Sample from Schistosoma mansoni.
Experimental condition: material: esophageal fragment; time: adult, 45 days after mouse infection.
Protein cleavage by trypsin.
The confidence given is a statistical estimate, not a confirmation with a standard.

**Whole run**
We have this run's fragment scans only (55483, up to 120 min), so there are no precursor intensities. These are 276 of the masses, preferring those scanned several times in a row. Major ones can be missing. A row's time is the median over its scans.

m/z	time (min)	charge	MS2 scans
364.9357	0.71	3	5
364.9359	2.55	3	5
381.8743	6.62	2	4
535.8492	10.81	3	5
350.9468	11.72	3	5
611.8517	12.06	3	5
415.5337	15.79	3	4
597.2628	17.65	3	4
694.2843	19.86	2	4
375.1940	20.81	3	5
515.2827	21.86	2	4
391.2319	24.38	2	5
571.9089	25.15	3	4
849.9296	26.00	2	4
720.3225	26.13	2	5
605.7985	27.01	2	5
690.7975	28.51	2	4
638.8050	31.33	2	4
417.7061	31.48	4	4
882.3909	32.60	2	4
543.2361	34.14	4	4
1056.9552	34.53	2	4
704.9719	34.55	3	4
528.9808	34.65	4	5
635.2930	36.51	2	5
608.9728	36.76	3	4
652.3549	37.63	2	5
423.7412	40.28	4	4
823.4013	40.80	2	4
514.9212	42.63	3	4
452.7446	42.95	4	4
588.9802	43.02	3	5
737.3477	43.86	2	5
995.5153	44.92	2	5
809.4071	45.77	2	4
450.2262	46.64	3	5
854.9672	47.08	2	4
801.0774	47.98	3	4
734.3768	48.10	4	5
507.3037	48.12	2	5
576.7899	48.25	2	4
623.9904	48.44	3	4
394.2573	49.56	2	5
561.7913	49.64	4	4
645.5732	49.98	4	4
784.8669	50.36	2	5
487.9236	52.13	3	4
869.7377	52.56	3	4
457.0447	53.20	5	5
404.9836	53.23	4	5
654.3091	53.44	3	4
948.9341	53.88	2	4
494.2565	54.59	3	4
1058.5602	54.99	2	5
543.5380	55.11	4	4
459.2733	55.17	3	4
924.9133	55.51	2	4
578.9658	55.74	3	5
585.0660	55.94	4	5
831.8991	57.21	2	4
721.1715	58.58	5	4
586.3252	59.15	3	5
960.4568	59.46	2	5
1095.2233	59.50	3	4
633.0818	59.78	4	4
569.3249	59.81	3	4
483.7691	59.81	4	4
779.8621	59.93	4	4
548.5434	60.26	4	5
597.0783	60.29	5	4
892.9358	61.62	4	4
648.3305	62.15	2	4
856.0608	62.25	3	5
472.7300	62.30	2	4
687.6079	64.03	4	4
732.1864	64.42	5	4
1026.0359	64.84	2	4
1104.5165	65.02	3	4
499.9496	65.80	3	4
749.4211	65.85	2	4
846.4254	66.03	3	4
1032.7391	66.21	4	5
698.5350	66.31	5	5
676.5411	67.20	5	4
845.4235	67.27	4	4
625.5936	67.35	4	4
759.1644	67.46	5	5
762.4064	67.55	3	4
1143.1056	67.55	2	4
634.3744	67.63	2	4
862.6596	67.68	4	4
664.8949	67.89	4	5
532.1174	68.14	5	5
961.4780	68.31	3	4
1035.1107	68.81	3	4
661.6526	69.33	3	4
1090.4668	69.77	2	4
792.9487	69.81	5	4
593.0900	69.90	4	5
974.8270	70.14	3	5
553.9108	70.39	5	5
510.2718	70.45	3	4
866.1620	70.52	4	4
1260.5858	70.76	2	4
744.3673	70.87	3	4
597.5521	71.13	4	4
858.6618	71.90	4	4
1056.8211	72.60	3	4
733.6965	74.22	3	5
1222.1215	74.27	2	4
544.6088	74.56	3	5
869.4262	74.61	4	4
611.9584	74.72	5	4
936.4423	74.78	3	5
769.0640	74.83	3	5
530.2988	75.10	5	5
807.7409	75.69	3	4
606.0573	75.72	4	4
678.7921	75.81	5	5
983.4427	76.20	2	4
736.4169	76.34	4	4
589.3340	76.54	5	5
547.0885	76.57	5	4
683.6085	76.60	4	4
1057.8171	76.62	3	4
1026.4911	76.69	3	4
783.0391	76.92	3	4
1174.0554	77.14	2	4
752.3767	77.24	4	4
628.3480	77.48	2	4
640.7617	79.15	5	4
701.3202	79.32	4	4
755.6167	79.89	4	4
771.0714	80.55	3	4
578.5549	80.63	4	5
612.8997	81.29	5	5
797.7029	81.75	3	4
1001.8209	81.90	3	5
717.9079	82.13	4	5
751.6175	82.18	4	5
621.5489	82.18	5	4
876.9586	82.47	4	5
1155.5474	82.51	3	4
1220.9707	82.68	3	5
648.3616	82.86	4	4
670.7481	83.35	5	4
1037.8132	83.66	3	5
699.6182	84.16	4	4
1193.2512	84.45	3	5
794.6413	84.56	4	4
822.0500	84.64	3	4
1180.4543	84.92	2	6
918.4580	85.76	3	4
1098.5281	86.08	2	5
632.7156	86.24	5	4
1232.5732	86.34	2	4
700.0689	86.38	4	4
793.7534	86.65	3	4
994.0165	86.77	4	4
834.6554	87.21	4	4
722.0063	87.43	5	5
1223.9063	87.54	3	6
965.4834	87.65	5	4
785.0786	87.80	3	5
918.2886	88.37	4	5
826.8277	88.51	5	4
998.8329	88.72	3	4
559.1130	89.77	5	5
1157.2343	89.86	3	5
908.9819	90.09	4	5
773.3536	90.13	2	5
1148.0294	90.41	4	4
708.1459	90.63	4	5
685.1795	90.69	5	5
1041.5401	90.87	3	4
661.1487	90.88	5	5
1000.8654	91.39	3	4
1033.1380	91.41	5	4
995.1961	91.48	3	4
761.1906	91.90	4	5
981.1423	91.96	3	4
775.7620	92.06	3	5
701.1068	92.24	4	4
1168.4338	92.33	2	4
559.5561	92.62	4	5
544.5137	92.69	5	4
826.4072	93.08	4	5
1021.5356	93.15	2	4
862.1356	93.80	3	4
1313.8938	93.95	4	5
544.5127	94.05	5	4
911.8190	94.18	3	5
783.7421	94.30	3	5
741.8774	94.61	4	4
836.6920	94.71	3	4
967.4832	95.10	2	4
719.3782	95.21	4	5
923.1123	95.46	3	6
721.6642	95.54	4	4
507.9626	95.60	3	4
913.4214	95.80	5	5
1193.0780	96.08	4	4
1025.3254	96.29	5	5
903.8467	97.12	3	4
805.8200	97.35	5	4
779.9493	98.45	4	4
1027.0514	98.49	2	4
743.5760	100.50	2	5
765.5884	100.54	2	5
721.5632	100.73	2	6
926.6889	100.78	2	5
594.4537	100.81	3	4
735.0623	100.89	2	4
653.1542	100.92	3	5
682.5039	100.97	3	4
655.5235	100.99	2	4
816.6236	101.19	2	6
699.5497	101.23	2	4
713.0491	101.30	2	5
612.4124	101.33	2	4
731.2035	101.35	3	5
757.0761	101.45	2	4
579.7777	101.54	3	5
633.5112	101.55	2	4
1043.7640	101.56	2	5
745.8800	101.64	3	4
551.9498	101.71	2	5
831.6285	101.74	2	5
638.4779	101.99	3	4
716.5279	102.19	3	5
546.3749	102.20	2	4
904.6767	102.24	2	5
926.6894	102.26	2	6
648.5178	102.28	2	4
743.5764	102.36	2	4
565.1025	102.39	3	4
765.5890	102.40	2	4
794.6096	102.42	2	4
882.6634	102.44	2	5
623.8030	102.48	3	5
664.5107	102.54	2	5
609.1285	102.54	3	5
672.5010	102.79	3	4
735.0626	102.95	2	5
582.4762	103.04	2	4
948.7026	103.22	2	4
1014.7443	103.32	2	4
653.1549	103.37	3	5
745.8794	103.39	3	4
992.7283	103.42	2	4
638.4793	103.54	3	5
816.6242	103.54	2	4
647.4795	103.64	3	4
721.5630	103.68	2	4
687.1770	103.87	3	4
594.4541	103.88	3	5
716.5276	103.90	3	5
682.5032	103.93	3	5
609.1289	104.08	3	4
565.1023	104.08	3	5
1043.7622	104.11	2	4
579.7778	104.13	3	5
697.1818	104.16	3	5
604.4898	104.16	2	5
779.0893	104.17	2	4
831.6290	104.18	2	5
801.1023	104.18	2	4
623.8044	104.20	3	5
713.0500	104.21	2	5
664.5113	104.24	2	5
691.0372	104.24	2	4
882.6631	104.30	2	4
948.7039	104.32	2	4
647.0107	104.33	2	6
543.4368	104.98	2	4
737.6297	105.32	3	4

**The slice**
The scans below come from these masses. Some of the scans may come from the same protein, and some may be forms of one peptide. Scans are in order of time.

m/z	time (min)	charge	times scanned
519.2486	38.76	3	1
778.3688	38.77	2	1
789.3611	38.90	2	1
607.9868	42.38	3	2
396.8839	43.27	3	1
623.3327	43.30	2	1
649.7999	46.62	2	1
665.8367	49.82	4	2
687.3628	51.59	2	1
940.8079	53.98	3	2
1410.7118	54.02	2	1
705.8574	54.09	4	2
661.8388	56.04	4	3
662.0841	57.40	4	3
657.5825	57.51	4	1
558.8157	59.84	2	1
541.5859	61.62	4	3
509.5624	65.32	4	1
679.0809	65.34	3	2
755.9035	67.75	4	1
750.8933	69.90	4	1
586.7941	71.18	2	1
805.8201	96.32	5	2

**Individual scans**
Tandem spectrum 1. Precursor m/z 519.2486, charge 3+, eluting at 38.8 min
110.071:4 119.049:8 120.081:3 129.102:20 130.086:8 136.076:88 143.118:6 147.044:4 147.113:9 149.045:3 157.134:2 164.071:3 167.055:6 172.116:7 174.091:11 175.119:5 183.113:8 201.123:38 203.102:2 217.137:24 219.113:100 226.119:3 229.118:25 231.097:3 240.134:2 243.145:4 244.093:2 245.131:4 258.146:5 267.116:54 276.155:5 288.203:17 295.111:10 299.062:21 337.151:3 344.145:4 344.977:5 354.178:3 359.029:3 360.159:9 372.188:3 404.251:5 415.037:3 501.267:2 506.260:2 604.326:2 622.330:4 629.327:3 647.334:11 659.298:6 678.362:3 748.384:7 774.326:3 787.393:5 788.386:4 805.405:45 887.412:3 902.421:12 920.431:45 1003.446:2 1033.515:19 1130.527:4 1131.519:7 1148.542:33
Leading candidate: YMIDLDGTENKEK
ID confidence: almost certain
Matched peaks: 129.102 y(1)-H2O, 130.086 y(1)-NH3, 136.076 immonium Y, 147.113 y(1), 201.123 int ID-CO, 203.102 int TE-CO, 217.137 int MI-CO, 229.118 int ID, 231.097 int TE, 243.145 int NK, 244.093 int EN, 245.131 int MI, 258.146 y(2)-H2O, 267.116 a(2), 276.155 y(2), 295.111 b(2), 344.145 int DLD, 354.178 int ENK-H2O, 360.159 int MID, 372.188 int ENK, 404.251 y(3), 501.267 y(4)-NH3, 629.327 y(5)-H2O, 647.334 y(5), 748.384 y(6), 787.393 y(7)-H2O, 788.386 y(7)-NH3, 805.405 y(7), 902.421 y(8)-H2O, 920.431 y(8), 1033.515 y(9), 1130.527 y(10)-H2O, 1131.519 y(10)-NH3, 1148.542 y(10)

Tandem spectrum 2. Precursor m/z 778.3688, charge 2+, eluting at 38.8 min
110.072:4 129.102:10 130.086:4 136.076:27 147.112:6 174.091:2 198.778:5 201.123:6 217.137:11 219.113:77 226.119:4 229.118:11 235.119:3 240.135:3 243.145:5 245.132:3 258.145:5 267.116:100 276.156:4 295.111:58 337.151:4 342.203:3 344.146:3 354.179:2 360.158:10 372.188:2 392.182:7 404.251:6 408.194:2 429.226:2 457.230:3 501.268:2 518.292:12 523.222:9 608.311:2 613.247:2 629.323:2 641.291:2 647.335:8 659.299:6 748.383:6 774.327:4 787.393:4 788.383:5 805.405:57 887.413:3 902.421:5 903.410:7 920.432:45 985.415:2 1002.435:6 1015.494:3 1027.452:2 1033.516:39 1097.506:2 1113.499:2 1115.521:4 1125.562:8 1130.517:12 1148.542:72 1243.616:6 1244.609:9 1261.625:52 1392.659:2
Same neutral mass as scan 1, at another charge and at about the same time. Recurring here: scan 1's y(2), y(3), y(5), y(6), y(7), y(8), y(9) and y(10).
Leading candidate: YMIDLDGTENKEK
ID confidence: almost certain
Matched peaks: 129.102 y(1)-H2O, 130.086 y(1)-NH3, 136.076 immonium Y, 147.112 y(1), 201.123 int ID-CO, 217.137 int MI-CO, 229.118 int ID, 243.145 int NK, 245.132 int MI, 258.145 y(2)-H2O, 267.116 a(2), 276.156 y(2), 295.111 b(2), 342.203 int IDL, 344.146 int DLD, 354.179 int ENK-H2O, 360.158 int MID, 372.188 int ENK, 404.251 y(3), 408.194 b(3), 457.230 int IDLD, 501.268 y(4)-NH3, 518.292 y(4), 523.222 b(4), 629.323 y(5)-H2O, 647.335 y(5), 748.383 y(6), 787.393 y(7)-H2O, 788.383 y(7)-NH3, 805.405 y(7), 902.421 y(8)-H2O, 903.410 y(8)-NH3, 920.432 y(8), 1033.516 y(9), 1148.542 y(10), 1243.616 y(11)-H2O, 1244.609 y(11)-NH3, 1261.625 y(11), 1392.659 y(12)

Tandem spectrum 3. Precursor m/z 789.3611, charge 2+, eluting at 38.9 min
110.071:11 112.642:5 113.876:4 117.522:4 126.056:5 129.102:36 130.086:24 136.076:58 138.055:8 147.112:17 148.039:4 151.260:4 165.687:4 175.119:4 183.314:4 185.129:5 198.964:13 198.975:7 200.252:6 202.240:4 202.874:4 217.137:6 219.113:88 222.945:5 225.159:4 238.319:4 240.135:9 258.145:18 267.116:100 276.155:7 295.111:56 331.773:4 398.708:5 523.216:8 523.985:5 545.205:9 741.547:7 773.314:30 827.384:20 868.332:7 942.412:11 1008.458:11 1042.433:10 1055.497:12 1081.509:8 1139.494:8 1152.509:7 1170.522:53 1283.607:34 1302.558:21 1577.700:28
Compared with scan 1, this peptide measures about 21.98 Da heavier. Recurring here: scan 1's b(2), y(1) and y(2). Moved by the same mass: that scan's y(7) to 827.384, y(8) to 942.412, y(9) to 1055.497, y(10) to 1170.522.
Leading candidate: YMIDLDGTENKEK + a sodium ion in place of a proton (+21.982 Da) (site open)
ID confidence: highly likely
Matched peaks: 129.102 y(1)-H2O, 130.086 y(1)-NH3, 136.076 immonium Y, 147.112 y(1), 258.145 y(2)-H2O, 267.116 a(2), 276.155 y(2), 295.111 b(2), 523.216 b(4), 827.384 y(7), 942.412 y(8), 1055.497 y(9), 1152.509 y(10)-H2O, 1170.522 y(10), 1283.607 y(11), 1302.558 b(11), 1577.700 prec

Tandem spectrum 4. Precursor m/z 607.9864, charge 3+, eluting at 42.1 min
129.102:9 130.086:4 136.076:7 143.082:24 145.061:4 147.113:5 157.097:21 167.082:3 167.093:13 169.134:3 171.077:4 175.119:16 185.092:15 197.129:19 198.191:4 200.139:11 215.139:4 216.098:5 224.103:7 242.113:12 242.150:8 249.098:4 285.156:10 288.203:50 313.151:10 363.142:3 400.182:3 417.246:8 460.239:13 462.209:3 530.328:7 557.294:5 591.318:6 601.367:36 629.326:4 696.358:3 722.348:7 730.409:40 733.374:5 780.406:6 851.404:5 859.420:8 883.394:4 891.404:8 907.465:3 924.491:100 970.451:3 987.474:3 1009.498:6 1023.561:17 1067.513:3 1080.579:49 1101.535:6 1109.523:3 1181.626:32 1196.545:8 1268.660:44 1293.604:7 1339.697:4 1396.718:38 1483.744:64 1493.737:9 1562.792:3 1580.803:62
Leading candidate: AAVPSGASTGVH[Carbamidomethyl]EALELR
ID confidence: highly likely
Matched peaks: 129.102 int GV-CO, 143.082 b(2), 145.061 int SG, 157.097 int GV, 167.082 int PS-H2O, 169.134 int VP-CO, 175.119 y(1), 185.092 int PS, 197.129 int VP, 216.098 int SGA, 224.103 int PSG-H2O, 242.113 int PSG, 242.150 b(3), 288.203 y(2), 313.151 int PSGA, 400.182 int PSGAS, 417.246 y(3), 530.328 y(4), 591.318 y(10)(2+), 601.367 y(5), 730.409 y(6), 733.374 y(14)-H2O(2+), 907.465 y(7)-NH3, 924.491 y(7), 1023.561 y(8), 1080.579 y(9), 1181.626 y(10), 1268.660 y(11), 1339.697 y(12), 1396.718 y(13), 1483.744 y(14), 1562.792 y(15)-H2O, 1580.803 y(15)

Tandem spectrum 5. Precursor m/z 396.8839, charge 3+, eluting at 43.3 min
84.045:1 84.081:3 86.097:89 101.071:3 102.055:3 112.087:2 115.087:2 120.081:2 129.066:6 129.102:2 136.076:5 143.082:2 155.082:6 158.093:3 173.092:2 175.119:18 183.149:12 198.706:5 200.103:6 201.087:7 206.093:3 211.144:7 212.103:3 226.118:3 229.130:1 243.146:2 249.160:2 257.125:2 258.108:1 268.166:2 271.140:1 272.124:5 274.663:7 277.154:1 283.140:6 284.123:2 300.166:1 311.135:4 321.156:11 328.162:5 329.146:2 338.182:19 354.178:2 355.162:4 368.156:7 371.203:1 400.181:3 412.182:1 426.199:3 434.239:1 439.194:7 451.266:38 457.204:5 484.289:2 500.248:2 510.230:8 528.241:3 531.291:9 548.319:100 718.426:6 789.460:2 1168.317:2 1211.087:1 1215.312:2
Leading candidate: AGAAEAGLPLYR
ID confidence: almost certain
Matched peaks: 84.045 immonium E-H2O, 86.097 immonium L/I, 101.071 a(2), 102.055 immonium E, 112.087 immonium R-NH3, 115.087 int AA-CO, 129.066 b(2), 136.076 immonium Y, 143.082 int AA, 158.093 y(1)-NH3, 173.092 int AE-CO, 175.119 y(1), 183.149 int LP-CO, 200.103 b(3), 201.087 int AE, 211.144 int LP, 243.146 a(4), 249.160 int LY-CO, 258.108 int EAG, 268.166 int GLP, 271.140 b(4), 272.124 int AAE, 274.663 y(4)(2+), 277.154 int LY, 321.156 y(2)-NH3, 329.146 int GAAE, 338.182 y(2), 400.181 b(5), 434.239 y(3)-NH3, 451.266 y(3), 500.248 a(7), 510.230 b(7)-H2O, 528.241 b(7), 531.291 y(4)-NH3, 548.319 y(4), 718.426 y(6), 789.460 y(7)

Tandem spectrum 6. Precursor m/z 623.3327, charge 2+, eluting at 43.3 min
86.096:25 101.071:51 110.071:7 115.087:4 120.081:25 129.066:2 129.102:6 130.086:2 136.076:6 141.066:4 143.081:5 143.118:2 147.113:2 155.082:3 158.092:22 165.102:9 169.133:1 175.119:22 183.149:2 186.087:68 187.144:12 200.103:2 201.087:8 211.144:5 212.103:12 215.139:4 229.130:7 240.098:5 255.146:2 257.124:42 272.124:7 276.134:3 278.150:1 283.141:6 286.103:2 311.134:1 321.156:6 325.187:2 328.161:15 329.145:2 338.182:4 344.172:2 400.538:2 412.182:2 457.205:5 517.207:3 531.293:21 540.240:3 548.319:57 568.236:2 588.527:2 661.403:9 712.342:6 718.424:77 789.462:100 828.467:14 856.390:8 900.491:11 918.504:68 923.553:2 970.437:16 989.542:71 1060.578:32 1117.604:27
Relative to scan 5, this peptide measures about 57.02 Da heavier. The peaks in common include that scan's y(1), y(2), y(4), y(6) and y(7). Shifted by that mass: that scan's b(2) to 186.087, b(3) to 257.124, b(4) to 328.161, b(5) to 457.205.
Leading candidate: [Carbamidomethyl]-AGAAEAGLPLYR
ID confidence: highly likely
Matched peaks: 86.096 immonium L/I, 101.071 a(1), 115.087 int AA-CO, 129.066 b(1), 136.076 immonium Y, 143.081 int AA, 158.092 a(2), 175.119 y(1), 183.149 int LP-CO, 186.087 b(2), 200.103 int GAA, 201.087 int AE, 211.144 int LP, 229.130 a(3), 257.124 b(3), 272.124 int AAE, 321.156 y(2)-NH3, 328.161 b(4), 329.145 int GAAE, 338.182 y(2), 457.205 b(5), 531.293 y(4)-NH3, 548.319 y(4), 661.403 y(5), 718.424 y(6), 789.462 y(7), 900.491 y(8)-H2O, 918.504 y(8), 989.542 y(9), 1060.578 y(10), 1117.604 y(11)

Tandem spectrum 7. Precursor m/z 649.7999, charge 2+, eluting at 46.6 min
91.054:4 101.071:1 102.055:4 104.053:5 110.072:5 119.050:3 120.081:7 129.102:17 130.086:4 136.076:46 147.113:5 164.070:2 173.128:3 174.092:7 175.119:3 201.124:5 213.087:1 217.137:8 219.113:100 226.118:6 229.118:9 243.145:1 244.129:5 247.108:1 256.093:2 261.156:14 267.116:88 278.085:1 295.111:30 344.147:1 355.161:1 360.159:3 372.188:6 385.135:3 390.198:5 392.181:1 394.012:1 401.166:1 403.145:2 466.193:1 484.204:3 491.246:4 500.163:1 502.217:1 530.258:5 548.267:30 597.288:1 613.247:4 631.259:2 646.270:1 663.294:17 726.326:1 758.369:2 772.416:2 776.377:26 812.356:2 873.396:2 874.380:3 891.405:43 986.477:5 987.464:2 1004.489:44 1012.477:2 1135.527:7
Relative to scan 2, the neutral mass is about 257.14 Da lighter. Recurring here: that scan's b(2) and y(1). Shifted by that mass: scan 2's y(4) to 261.156 (y(2) here), y(5) to 390.198 (y(3) here), y(6) to 491.246 (y(4) here), y(7) to 548.267 (y(5) here), y(8) to 663.294 (y(6) here).
Leading candidate: YMIDLDGTENK
ID confidence: almost certain
Matched peaks: 102.055 immonium E, 104.053 immonium M, 129.102 y(1)-H2O, 130.086 y(1)-NH3, 136.076 immonium Y, 147.113 y(1), 201.124 int ID-CO, 229.118 int ID, 243.145 y(2)-H2O, 244.129 y(2)-NH3, 261.156 y(2), 267.116 a(2), 295.111 b(2), 344.147 int DLD, 360.159 int MID, 372.188 y(3)-H2O, 390.198 y(3), 401.166 int DLDG, 403.145 int DGTE, 491.246 y(4), 530.258 y(5)-H2O, 548.267 y(5), 646.270 y(6)-NH3, 663.294 y(6), 758.369 y(7)-H2O, 776.377 y(7), 873.396 y(8)-H2O, 874.380 y(8)-NH3, 891.405 y(8), 986.477 y(9)-H2O, 987.464 y(9)-NH3, 1004.489 y(9), 1135.527 y(10)

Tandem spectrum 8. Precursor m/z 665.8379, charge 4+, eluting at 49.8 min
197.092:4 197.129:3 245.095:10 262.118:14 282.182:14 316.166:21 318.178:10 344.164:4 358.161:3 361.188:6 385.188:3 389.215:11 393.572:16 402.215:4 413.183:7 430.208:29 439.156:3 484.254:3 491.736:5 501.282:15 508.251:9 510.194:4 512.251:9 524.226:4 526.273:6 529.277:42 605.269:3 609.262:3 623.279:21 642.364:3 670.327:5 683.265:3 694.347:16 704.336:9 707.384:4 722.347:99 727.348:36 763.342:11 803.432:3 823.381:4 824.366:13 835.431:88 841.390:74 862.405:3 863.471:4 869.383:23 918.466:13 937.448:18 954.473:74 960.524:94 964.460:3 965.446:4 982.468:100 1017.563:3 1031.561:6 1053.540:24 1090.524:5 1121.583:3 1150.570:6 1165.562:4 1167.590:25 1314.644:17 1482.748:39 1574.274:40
Leading candidate: LAGHEDVIM[Oxidation]PVPAFNVINGGSHAGNK
ID confidence: almost certain
Matched peaks: 197.129 int PV, 245.095 int M[Oxidation]P, 262.118 int FN, 316.166 int PAF, 318.178 y(3), 344.164 int M[Oxidation]PV, 361.188 int FNV, 389.215 y(4), 430.208 int PAFN, 439.156 int GHED, 491.736 b(9)(2+), 508.251 b(5), 526.273 y(5), 529.277 int PAFNV, 605.269 b(6)-H2O, 623.279 b(6), 642.364 int PAFNVI, 670.327 y(7), 694.347 a(7), 704.336 b(7)-H2O, 722.347 b(7), 727.348 y(8), 823.381 y(9)-H2O, 824.366 y(9)-NH3, 835.431 b(8), 841.390 y(9), 918.466 b(9)-CH4SO, 937.448 y(10)-NH3, 954.473 y(10), 964.460 b(9)-H2O, 982.468 b(9), 1053.540 y(11), 1150.570 y(12)-NH3, 1167.590 y(12), 1314.644 y(13), 1482.748 y(15)

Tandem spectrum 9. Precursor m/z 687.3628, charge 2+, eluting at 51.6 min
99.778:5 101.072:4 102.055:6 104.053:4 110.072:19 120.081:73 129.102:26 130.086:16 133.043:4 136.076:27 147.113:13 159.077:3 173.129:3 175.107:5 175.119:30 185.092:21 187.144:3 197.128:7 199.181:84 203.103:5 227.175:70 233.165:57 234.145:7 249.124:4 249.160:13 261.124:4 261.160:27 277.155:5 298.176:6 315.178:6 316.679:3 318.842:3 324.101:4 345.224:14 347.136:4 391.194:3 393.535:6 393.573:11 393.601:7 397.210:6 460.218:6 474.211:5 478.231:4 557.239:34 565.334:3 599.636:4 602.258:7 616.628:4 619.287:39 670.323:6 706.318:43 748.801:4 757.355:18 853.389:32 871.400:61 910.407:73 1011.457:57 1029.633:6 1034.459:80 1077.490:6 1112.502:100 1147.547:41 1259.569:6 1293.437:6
Leading candidate: LLIYNSIC[Carbamidomethyl]YSK
ID confidence: almost certain
Matched peaks: 129.102 y(1)-H2O, 130.086 y(1)-NH3, 133.043 immonium C(cam), 136.076 immonium Y, 147.113 y(1), 199.181 a(2), 227.175 b(2), 234.145 y(2), 397.210 y(3), 478.231 int IYNS, 557.239 y(4), 670.323 y(5), 757.355 y(6), 853.389 y(7)-H2O, 871.400 y(7), 1034.459 y(8), 1147.547 y(9)
Probably co-isolated: IFTTGFSPMSER, charge 2, m/z 686.83; its peaks: 175.119 y(1), 261.160 b(2), 391.194 y(3), 619.287 y(5), 706.318 y(6), 910.407 y(8), 1011.457 y(9), 1112.502 y(10), 1259.569 y(11)

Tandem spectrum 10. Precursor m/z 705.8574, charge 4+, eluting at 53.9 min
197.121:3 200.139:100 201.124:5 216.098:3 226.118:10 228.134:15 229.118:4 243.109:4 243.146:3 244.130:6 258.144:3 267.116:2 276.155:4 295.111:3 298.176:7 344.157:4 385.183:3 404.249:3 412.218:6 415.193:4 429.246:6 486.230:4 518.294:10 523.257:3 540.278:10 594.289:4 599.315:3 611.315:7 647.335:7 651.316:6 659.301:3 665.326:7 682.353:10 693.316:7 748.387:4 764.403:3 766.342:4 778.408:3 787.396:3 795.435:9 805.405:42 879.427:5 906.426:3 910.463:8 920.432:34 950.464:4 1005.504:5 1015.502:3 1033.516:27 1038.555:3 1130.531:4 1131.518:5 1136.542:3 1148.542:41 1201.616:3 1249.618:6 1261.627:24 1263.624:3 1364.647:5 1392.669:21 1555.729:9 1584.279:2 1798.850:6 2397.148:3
Relative to scan 1, the neutral mass is about 1264.68 Da heavier. Shared peaks include that scan's y(2), y(3), y(5), y(6), y(7), y(8), y(9) and y(10).
Leading candidate: NIPVTNQAAIDKYMIDLDGTENKEK
ID confidence: almost certain
Matched peaks: 200.139 a(2), 201.124 int VT, 216.098 int TN, 228.134 b(2), 229.118 int ID, 243.109 int NQ, 243.146 int NK, 244.130 int DK, 258.144 y(2)-H2O, 267.116 int YM-CO, 276.155 y(2), 295.111 int YM, 298.176 int PVT, 344.157 int TNQ, 385.183 int NQAA, 404.249 y(3), 412.218 int PVTN, 415.193 int TNQA, 518.294 y(4), 540.278 int PVTNQ, 611.315 int PVTNQA, 647.335 y(5), 748.387 y(6), 787.396 y(7)-H2O, 805.405 y(7), 920.432 y(8), 1015.502 y(9)-H2O, 1033.516 y(9), 1130.531 y(10)-H2O, 1131.518 y(10)-NH3, 1148.542 y(10), 1261.627 y(11), 1392.669 y(12), 1555.729 y(13), 1798.850 y(15), 2397.148 y(21)

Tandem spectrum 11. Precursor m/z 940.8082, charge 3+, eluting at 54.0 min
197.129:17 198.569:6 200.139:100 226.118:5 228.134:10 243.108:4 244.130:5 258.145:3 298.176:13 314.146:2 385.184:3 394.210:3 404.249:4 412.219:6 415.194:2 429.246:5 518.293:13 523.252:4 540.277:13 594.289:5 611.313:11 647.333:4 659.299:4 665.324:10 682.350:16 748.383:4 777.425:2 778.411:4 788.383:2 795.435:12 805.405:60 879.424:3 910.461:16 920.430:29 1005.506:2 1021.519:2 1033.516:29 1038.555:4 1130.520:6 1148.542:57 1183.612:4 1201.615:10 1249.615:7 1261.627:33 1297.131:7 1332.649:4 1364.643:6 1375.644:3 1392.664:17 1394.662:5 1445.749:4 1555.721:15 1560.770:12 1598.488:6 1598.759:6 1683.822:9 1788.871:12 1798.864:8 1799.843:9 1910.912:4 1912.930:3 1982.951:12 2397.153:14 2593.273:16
The same neutral mass as scan 10, at another charge and at about the same time. Recurring here: scan 10's y(8), y(9), y(10), y(11), y(12), y(13), y(15) and y(21).
Leading candidate: NIPVTNQAAIDKYMIDLDGTENKEK
ID confidence: almost certain
Matched peaks: 197.129 int PV, 200.139 a(2), 228.134 b(2), 243.108 int NQ, 244.130 int DK, 258.145 y(2)-H2O, 298.176 int PVT, 314.146 int NQA, 385.184 int NQAA, 404.249 y(3), 412.219 int PVTN, 415.194 int TNQA, 518.293 y(4), 540.277 int PVTNQ, 611.313 int PVTNQA, 647.333 y(5), 748.383 y(6), 788.383 y(7)-NH3, 805.405 y(7), 920.430 y(8), 1033.516 y(9), 1130.520 y(10)-H2O, 1148.542 y(10), 1261.627 y(11), 1297.131 y(23)(2+), 1375.644 y(12)-NH3, 1392.664 y(12), 1555.721 y(13), 1683.822 y(14), 1798.864 y(15), 1982.951 y(17), 2397.153 y(21), 2593.273 y(23)

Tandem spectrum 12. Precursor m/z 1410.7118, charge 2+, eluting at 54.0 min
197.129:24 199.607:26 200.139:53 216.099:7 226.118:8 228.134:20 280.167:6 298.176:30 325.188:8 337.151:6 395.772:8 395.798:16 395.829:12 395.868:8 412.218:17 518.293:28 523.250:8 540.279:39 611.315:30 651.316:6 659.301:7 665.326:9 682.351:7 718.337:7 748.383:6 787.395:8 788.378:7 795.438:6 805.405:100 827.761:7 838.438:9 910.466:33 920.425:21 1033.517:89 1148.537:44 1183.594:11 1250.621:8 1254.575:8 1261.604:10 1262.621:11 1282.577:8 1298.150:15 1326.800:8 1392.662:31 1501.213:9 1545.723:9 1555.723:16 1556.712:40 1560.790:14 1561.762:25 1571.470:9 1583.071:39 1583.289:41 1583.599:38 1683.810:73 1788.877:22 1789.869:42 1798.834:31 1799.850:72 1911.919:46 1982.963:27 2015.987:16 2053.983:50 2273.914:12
The same neutral mass as scan 11, in a different charge state and at about the same time. Shared peaks include scan 11's y(9), y(10), y(11), y(12), y(13), y(14), y(15) and y(17).
Leading candidate: NIPVTNQAAIDKYMIDLDGTENKEK
ID confidence: almost certain
Matched peaks: 197.129 int PV, 200.139 a(2), 216.099 int TN, 228.134 b(2), 280.167 int PVT-H2O, 298.176 int PVT, 325.188 b(3), 412.218 int PVTN, 518.293 y(4), 540.279 int PVTNQ, 611.315 int PVTNQA, 748.383 y(6), 787.395 y(7)-H2O, 788.378 y(7)-NH3, 805.405 y(7), 838.438 b(8), 920.425 y(8), 1033.517 y(9), 1148.537 y(10), 1261.604 y(11), 1392.662 y(12), 1555.723 y(13), 1683.810 y(14), 1798.834 y(15), 1911.919 y(16), 1982.963 y(17), 2015.987 b(18), 2053.983 y(18)

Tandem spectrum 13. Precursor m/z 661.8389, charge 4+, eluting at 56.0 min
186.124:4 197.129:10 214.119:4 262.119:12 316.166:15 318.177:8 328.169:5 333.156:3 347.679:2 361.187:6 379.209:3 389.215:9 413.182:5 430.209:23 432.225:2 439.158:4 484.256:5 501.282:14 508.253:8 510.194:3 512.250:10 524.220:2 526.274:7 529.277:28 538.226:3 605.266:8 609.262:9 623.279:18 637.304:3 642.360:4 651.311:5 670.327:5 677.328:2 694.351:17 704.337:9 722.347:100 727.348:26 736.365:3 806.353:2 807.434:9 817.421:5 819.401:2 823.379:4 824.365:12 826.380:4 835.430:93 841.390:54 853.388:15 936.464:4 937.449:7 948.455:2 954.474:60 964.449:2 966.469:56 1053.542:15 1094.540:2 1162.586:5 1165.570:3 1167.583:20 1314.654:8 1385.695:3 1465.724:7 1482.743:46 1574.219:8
Compared with scan 8, this peptide measures about 16.00 Da lighter. Recurring here: scan 8's y(7), y(8), y(9), y(10), y(11), y(12), y(13) and y(15). Shifted by that mass: scan 8's b(9) to 966.469.
Leading candidate: LAGHEDVIMPVPAFNVINGGSHAGNK
ID confidence: almost certain
Matched peaks: 186.124 int NV-CO, 197.129 int PV, 214.119 int NV, 262.119 int FN, 316.166 int PAF, 318.177 y(3), 328.169 int MPV, 333.156 int AFN, 361.187 int FNV, 379.209 b(4), 389.215 y(4), 430.209 int PAFN, 432.225 int AFNV, 439.158 int GHED, 508.253 b(5), 526.274 y(5), 529.277 int PAFNV, 605.266 b(6)-H2O, 623.279 b(6), 642.360 int PAFNVI, 670.327 y(7), 694.351 a(7), 704.337 b(7)-H2O, 722.347 b(7), 727.348 y(8), 807.434 a(8), 817.421 b(8)-H2O, 823.379 y(9)-H2O, 824.365 y(9)-NH3, 835.430 b(8), 841.390 y(9), 936.464 y(10)-H2O, 937.449 y(10)-NH3, 948.455 b(9)-H2O, 954.474 y(10), 966.469 b(9), 1053.542 y(11), 1162.586 b(11), 1167.583 y(12), 1314.654 y(13), 1385.695 y(14), 1465.724 y(15)-NH3, 1482.743 y(15)

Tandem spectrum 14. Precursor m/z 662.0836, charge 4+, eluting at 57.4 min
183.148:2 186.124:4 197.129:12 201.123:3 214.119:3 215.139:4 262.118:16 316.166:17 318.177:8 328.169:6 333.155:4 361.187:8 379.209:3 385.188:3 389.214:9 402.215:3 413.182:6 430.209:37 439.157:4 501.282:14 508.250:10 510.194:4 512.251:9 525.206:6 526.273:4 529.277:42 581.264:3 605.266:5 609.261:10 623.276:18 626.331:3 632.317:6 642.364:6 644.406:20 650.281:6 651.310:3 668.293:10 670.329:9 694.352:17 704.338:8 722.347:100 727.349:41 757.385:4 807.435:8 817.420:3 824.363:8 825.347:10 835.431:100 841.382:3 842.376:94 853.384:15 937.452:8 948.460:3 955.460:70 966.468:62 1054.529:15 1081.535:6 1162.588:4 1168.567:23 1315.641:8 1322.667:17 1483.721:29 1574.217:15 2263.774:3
Against scan 13, the neutral mass is about 0.98 Da heavier. Shared peaks include that scan's b(8), b(9), b(11), y(3), y(4), y(5), y(7) and y(8). Moved by the same mass: that scan's y(9) to 842.376, y(10) to 955.460, y(11) to 1054.529, y(12) to 1168.567, y(13) to 1315.641.
Leading candidate: LAGHEDVIMPVPAFNVIN[Deamidated]GGSHAGNK
ID confidence: almost certain
Matched peaks: 186.124 int NV-CO, 197.129 int PV, 214.119 int NV, 262.118 int FN, 316.166 int PAF, 318.177 y(3), 328.169 int MPV, 333.155 int AFN, 361.187 int FNV, 379.209 b(4), 389.214 y(4), 413.182 y(9)-NH3(2+), 430.209 int PAFN, 439.157 int GHED, 508.250 b(5), 526.273 y(5), 529.277 int PAFNV, 605.266 b(6)-H2O, 623.276 b(6), 626.331 int PVPAFN, 642.364 int PAFNVI, 670.329 y(7), 694.352 a(7), 704.338 b(7)-H2O, 722.347 b(7), 727.349 y(8), 807.435 a(8), 817.420 b(8)-H2O, 824.363 y(9)-H2O, 825.347 y(9)-NH3, 835.431 b(8), 842.376 y(9), 937.452 y(10)-H2O, 948.460 b(9)-H2O, 955.460 y(10), 966.468 b(9), 1054.529 y(11), 1162.588 b(11), 1168.567 y(12), 1315.641 y(13), 1483.721 y(15)

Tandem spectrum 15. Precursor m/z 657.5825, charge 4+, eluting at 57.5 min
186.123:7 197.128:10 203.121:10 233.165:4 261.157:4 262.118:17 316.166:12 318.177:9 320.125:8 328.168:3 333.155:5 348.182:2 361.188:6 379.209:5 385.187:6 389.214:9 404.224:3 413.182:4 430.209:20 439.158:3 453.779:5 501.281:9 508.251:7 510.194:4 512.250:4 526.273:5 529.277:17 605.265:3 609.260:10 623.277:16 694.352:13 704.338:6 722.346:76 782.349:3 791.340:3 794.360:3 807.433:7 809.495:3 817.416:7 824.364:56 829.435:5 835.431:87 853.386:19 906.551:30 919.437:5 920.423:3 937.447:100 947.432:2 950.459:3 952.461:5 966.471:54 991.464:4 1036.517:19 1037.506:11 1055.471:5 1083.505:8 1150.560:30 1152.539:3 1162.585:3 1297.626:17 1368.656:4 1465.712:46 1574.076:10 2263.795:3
Relative to scan 13, the neutral mass is about 17.03 Da lighter. The peaks in common include that scan's b(6), b(7), b(8), b(9), b(11), y(3), y(4) and y(5). Moved by the same mass: scan 13's y(9) to 824.364, y(10) to 937.447, y(11) to 1036.517, y(12) to 1150.560, y(13) to 1297.626.
Leading candidate: LAGHEDVIMPVPAFNVIN[Ammonia-loss]GGSHAGNK
ID confidence: more likely than not
Matched peaks: 197.128 int PV, 261.157 y(2), 262.118 int FN, 316.166 int PAF, 318.177 y(3), 328.168 int MPV, 333.155 int AFN, 361.188 int FNV, 379.209 b(4), 389.214 y(4), 430.209 int PAFN, 439.158 int GHED, 508.251 b(5), 526.273 y(5), 529.277 int PAFNV, 605.265 b(6)-H2O, 623.277 b(6), 694.352 a(7), 704.338 b(7)-H2O, 722.346 b(7), 807.433 a(8), 817.416 b(8)-H2O, 824.364 y(9), 835.431 b(8), 919.437 y(10)-H2O, 920.423 y(10)-NH3, 937.447 y(10), 966.471 b(9), 1036.517 y(11), 1150.560 y(12), 1162.585 b(11), 1297.626 y(13), 1368.656 y(14), 1465.712 y(15)

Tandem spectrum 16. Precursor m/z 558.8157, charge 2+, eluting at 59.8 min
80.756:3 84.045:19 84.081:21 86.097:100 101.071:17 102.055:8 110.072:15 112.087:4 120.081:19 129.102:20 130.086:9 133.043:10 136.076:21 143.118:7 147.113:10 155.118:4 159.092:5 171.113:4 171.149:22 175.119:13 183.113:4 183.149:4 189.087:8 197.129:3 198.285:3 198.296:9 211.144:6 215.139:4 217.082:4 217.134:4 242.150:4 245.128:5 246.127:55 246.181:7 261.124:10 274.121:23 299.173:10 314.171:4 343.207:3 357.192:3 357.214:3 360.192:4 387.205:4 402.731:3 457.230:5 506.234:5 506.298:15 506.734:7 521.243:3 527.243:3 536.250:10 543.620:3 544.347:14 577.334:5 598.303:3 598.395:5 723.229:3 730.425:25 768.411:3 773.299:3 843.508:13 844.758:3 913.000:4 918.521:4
Leading candidate: C[Carbamidomethyl]LIWGLQVK
ID confidence: almost certain
Matched peaks: 84.045 immonium Q-NH3, 84.081 immonium K-NH3, 86.097 immonium L/I, 101.071 immonium Q, 129.102 y(1)-H2O, 130.086 y(1)-NH3, 133.043 a(1), 143.118 int GL-CO, 147.113 y(1), 159.092 immonium W, 171.113 int GL, 242.150 int LQ, 246.127 a(2), 246.181 y(2), 274.121 b(2), 299.173 int GLQ, 357.192 int IWG, 357.214 y(3)-NH3, 387.205 b(3), 544.347 y(5), 730.425 y(6), 843.508 y(7)

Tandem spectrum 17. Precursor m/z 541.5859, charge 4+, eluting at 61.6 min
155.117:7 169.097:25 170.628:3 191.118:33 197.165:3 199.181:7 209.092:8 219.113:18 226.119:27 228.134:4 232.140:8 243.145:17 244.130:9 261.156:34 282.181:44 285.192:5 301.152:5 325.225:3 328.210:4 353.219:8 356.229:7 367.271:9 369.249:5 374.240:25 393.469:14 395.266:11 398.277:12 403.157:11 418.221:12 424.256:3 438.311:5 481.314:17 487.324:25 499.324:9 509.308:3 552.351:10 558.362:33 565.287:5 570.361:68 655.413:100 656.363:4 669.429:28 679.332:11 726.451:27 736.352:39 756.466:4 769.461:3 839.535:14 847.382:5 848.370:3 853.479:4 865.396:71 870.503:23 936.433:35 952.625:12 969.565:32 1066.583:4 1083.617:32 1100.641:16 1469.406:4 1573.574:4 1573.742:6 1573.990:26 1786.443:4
Leading candidate: KGVLTAVSNVNKIIAPALINK
ID confidence: almost certain
Matched peaks: 169.097 b(2)-NH3, 228.134 int IN, 243.145 y(2)-H2O, 244.130 y(2)-NH3, 261.156 y(2), 282.181 int IAP, 285.192 b(3), 301.152 int VSN, 328.210 y(6)(2+), 353.219 int IAPA, 356.229 y(3)-H2O, 374.240 y(3), 395.266 int IIAP, 398.277 b(4), 481.314 b(5)-H2O, 487.324 y(4), 499.324 b(5), 509.308 int PALIN, 552.351 b(6)-H2O, 558.362 y(5), 570.361 b(6), 655.413 y(6), 669.429 b(7), 726.451 y(7), 756.466 b(8), 839.535 y(8), 853.479 b(9)-NH3, 870.503 b(9), 952.625 y(9), 969.565 b(10), 1066.583 b(11)-NH3, 1083.617 b(11)

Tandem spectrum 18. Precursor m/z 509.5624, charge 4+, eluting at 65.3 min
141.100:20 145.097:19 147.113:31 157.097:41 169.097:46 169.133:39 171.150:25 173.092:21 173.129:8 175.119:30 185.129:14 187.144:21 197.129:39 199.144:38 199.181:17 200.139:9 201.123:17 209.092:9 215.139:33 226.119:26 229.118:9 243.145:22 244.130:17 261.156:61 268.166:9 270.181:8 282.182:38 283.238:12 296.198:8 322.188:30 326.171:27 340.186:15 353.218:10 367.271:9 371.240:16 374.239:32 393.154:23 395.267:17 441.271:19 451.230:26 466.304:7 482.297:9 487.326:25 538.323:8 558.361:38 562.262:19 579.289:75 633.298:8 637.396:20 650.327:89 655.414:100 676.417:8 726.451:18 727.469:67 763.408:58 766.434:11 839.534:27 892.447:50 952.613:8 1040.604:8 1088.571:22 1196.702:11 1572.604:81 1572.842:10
Compared with scan 17, the neutral mass is about 128.09 Da lighter. The peaks in common include that scan's y(2), y(3), y(4), y(5), y(6), y(7), y(8) and y(9). Moved by the same mass: scan 17's b(3) to 157.097 (b(2) here), b(4) to 270.181 (b(3) here).
Leading candidate: GVLTAVSNVNKIIAPALINK
ID confidence: almost certain
Matched peaks: 147.113 y(1), 157.097 b(2), 243.145 y(2)-H2O, 244.130 y(2)-NH3, 261.156 y(2), 270.181 b(3), 282.182 int IAP, 353.218 b(4)-H2O, 374.239 y(3), 395.267 int IIAP, 487.326 y(4), 558.361 y(5), 655.414 y(6), 726.451 y(7), 839.534 y(8), 952.613 y(9), 1196.702 b(12)
Probably co-isolated: VVIEPVELAQEFR, charge 3, m/z 510.28; its peaks: 175.119 y(1), 199.144 b(2), 322.188 y(2), 441.271 b(4), 451.230 y(3), 538.323 b(5), 579.289 y(4), 637.396 b(6), 650.327 y(5), 763.408 y(6), 766.434 b(7), 892.447 y(7), 1088.571 y(9)

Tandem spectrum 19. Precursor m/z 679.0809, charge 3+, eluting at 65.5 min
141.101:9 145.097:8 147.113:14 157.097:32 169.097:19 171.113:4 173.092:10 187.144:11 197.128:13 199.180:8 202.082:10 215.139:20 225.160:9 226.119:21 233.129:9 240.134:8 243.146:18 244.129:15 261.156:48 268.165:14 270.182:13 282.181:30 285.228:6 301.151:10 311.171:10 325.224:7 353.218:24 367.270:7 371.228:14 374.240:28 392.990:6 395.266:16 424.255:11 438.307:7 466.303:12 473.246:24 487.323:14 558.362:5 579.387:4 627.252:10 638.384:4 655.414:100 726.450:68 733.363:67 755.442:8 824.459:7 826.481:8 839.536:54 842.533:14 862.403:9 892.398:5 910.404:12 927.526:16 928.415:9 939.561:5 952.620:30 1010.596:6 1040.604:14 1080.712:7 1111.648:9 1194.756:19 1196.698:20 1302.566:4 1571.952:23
The same neutral mass as scan 18, in a different charge state and at about the same time. The peaks in common include scan 18's y(2), y(3), y(4), y(5), y(6), y(7), y(8) and y(9).
Leading candidate: GVLTAVSNVNKIIAPALINK
ID confidence: almost certain
Matched peaks: 141.101 int AP-CO, 145.097 int TA-CO, 147.113 y(1), 157.097 b(2), 169.097 int AP, 171.113 int AV, 173.092 int TA, 187.144 int LT-CO, 197.128 int LT-H2O, 202.082 int SN, 215.139 int LT, 240.134 int APA, 243.146 y(2)-H2O, 244.129 y(2)-NH3, 261.156 y(2), 270.182 b(3), 282.181 int IAP, 301.151 int VSN, 353.218 b(4)-H2O, 371.228 b(4), 374.240 y(3), 395.266 int IIAP, 424.255 b(5)-H2O, 487.323 y(4), 558.362 y(5), 638.384 y(6)-NH3, 655.414 y(6), 726.450 y(7), 824.459 b(9)-NH3, 839.536 y(8), 952.620 y(9), 1080.712 y(10), 1194.756 y(11), 1196.698 b(12)

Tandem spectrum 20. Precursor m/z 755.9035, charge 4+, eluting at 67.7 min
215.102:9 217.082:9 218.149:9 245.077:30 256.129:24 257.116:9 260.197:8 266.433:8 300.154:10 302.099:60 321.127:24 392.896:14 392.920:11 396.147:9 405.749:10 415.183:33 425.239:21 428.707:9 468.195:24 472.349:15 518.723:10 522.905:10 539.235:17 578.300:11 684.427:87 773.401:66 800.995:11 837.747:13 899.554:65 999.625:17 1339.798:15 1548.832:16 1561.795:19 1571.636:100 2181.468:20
Leading candidate: LGEDVSSVTDEWILHNNLVSKPDVLIK
ID confidence: highly likely
Matched peaks: 260.197 y(2), 300.154 b(3), 302.099 int GED, 415.183 b(4), 425.239 int PDVL, 472.349 y(4), 684.427 y(6), 899.554 y(8), 1339.798 y(12)

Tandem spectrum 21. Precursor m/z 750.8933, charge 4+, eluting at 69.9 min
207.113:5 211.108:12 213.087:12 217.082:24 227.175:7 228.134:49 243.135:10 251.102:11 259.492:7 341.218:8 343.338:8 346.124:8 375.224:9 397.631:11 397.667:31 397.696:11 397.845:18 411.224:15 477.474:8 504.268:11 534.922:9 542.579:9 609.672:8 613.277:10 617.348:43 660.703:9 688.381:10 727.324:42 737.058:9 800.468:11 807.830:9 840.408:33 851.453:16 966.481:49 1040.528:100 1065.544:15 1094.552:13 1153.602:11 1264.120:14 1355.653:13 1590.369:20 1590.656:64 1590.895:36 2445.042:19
Leading candidate: VQLLSNYVHEHFVATPVVDYALEVEK via the M+1 peak
ID confidence: highly likely
Matched peaks: 211.108 b(2)-NH3, 228.134 b(2), 341.218 b(3), 375.224 y(3), 411.224 int PVVD, 504.268 y(4), 617.348 y(5), 688.381 y(6), 851.453 y(7), 966.481 y(8), 1065.544 y(9)

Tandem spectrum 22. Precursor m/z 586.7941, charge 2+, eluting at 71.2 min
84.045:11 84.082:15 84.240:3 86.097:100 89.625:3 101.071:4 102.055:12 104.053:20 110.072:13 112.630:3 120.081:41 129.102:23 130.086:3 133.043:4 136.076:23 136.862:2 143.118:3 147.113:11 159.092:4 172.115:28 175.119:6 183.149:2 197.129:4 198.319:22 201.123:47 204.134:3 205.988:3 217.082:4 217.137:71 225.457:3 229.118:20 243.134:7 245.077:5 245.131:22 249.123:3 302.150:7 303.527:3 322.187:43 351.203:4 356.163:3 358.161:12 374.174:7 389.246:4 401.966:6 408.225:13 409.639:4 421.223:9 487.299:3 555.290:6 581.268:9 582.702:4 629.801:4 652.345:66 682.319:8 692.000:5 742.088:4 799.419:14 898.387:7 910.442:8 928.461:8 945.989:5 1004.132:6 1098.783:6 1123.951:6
Leading candidate: MLEFPFGFGK
ID confidence: almost certain
Matched peaks: 84.045 immonium E-H2O, 84.082 immonium K-NH3, 86.097 immonium L/I, 102.055 immonium E, 104.053 immonium M, 120.081 immonium F, 129.102 y(1)-H2O, 130.086 y(1)-NH3, 147.113 y(1), 204.134 y(2), 217.137 a(2), 243.134 int LE, 245.131 b(2), 302.150 int PFG, 351.203 y(3), 356.163 b(3)-H2O, 374.174 b(3), 408.225 y(4), 555.290 y(5), 652.345 y(6), 799.419 y(7), 910.442 y(8)-H2O, 928.461 y(8)

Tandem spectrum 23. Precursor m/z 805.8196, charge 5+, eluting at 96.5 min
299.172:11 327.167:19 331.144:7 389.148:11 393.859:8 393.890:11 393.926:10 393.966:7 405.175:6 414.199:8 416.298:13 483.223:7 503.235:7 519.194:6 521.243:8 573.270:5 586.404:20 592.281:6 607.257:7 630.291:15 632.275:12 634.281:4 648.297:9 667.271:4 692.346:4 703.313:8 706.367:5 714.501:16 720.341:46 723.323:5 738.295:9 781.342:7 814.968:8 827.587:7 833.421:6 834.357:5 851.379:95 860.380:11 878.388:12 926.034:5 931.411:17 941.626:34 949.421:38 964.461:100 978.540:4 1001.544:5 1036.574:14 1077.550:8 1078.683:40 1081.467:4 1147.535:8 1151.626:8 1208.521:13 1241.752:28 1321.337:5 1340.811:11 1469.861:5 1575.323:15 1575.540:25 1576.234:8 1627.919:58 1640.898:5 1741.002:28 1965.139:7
Leading candidate: LAMQEFMILPTGASSFTEAMQIGTEVYHNLKAVIKR
ID confidence: highly likely
Matched peaks: 299.172 int QIG, 327.167 int PTGA, 331.144 int AMQ, 389.148 int MQE, 405.175 int QEF, 414.199 int PTGAS, 416.298 y(3), 521.243 int EFMI, 573.270 b(5), 586.404 y(5), 692.346 a(6), 703.313 b(6)-NH3, 714.501 y(6), 720.341 b(6), 827.587 y(7), 834.357 b(7)-NH3, 851.379 b(7), 926.034 y(16)-H2O(2+), 941.626 y(8), 964.461 b(8), 1077.550 b(9), 1078.683 y(9), 1241.752 y(10), 1340.811 y(11), 1469.861 y(12), 1627.919 y(14), 1741.002 y(15)

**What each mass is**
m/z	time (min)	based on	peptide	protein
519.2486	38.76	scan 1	YMIDLDGTENKEK	ENO
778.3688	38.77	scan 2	YMIDLDGTENKEK	ENO
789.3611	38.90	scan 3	YMIDLDGTENKEK and a sodium ion in place of a proton (+21.982 Da), position not fixed by the fragments	ENO
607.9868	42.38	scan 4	AAVPSGASTGVH[Carbamidomethyl]EALELR	ENO
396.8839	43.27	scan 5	AGAAEAGLPLYR	ENO
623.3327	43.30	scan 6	[Carbamidomethyl]-AGAAEAGLPLYR	ENO
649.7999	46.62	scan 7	YMIDLDGTENK	ENO
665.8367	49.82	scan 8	LAGHEDVIM[Oxidation]PVPAFNVINGGSHAGNK	ENO
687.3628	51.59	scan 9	LLIYNSIC[Carbamidomethyl]YSK	ATP citrate synthase (A0A5K4FAY3)
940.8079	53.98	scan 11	NIPVTNQAAIDKYMIDLDGTENKEK	ENO
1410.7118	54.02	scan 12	NIPVTNQAAIDKYMIDLDGTENKEK	ENO
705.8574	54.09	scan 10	NIPVTNQAAIDKYMIDLDGTENKEK	ENO
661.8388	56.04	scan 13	LAGHEDVIMPVPAFNVINGGSHAGNK	ENO
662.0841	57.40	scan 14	LAGHEDVIMPVPAFNVIN[Deamidated]GGSHAGNK	ENO
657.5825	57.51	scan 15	LAGHEDVIMPVPAFNVIN[Ammonia-loss]GGSHAGNK (uncertain)	ENO, if the peptide is right
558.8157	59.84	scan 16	C[Carbamidomethyl]LIWGLQVK	ATP citrate synthase (A0A5K4FAY3)
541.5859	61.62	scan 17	KGVLTAVSNVNKIIAPALINK	ENO
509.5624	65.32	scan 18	GVLTAVSNVNKIIAPALINK	ENO
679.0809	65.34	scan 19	GVLTAVSNVNKIIAPALINK	ENO
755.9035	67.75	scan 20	LGEDVSSVTDEWILHNNLVSKPDVLIK	ATP citrate synthase (A0A5K4FAY3)
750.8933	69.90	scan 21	VQLLSNYVHEHFVATPVVDYALEVEK via the M+1 peak	ATP citrate synthase (A0A5K4FAY3)
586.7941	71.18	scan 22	MLEFPFGFGK	ATP citrate synthase (A0A5K4FAY3)
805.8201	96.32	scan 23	LAMQEFMILPTGASSFTEAMQIGTEVYHNLKAVIKR	ENO

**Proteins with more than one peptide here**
- Scans 1, 2, 3, 4, 5, 6, 7, 8, 10, 11, 12, 13, 14, 17, 18, 19 and 23: 9 peptides of Enolase (ENO, Q27877). These scans cover residues 33-50, 60-105, 121-132 and 137-198 of its 434 residues. Scan 15 may belong here too.
- Scans 9, 16, 20, 21 and 22: 5 peptides of ATP citrate synthase (A0A5K4FAY3). These scans cover residues 13-23, 34-60, 283-292, 563-571 and 1099-1124 of its 1211 residues.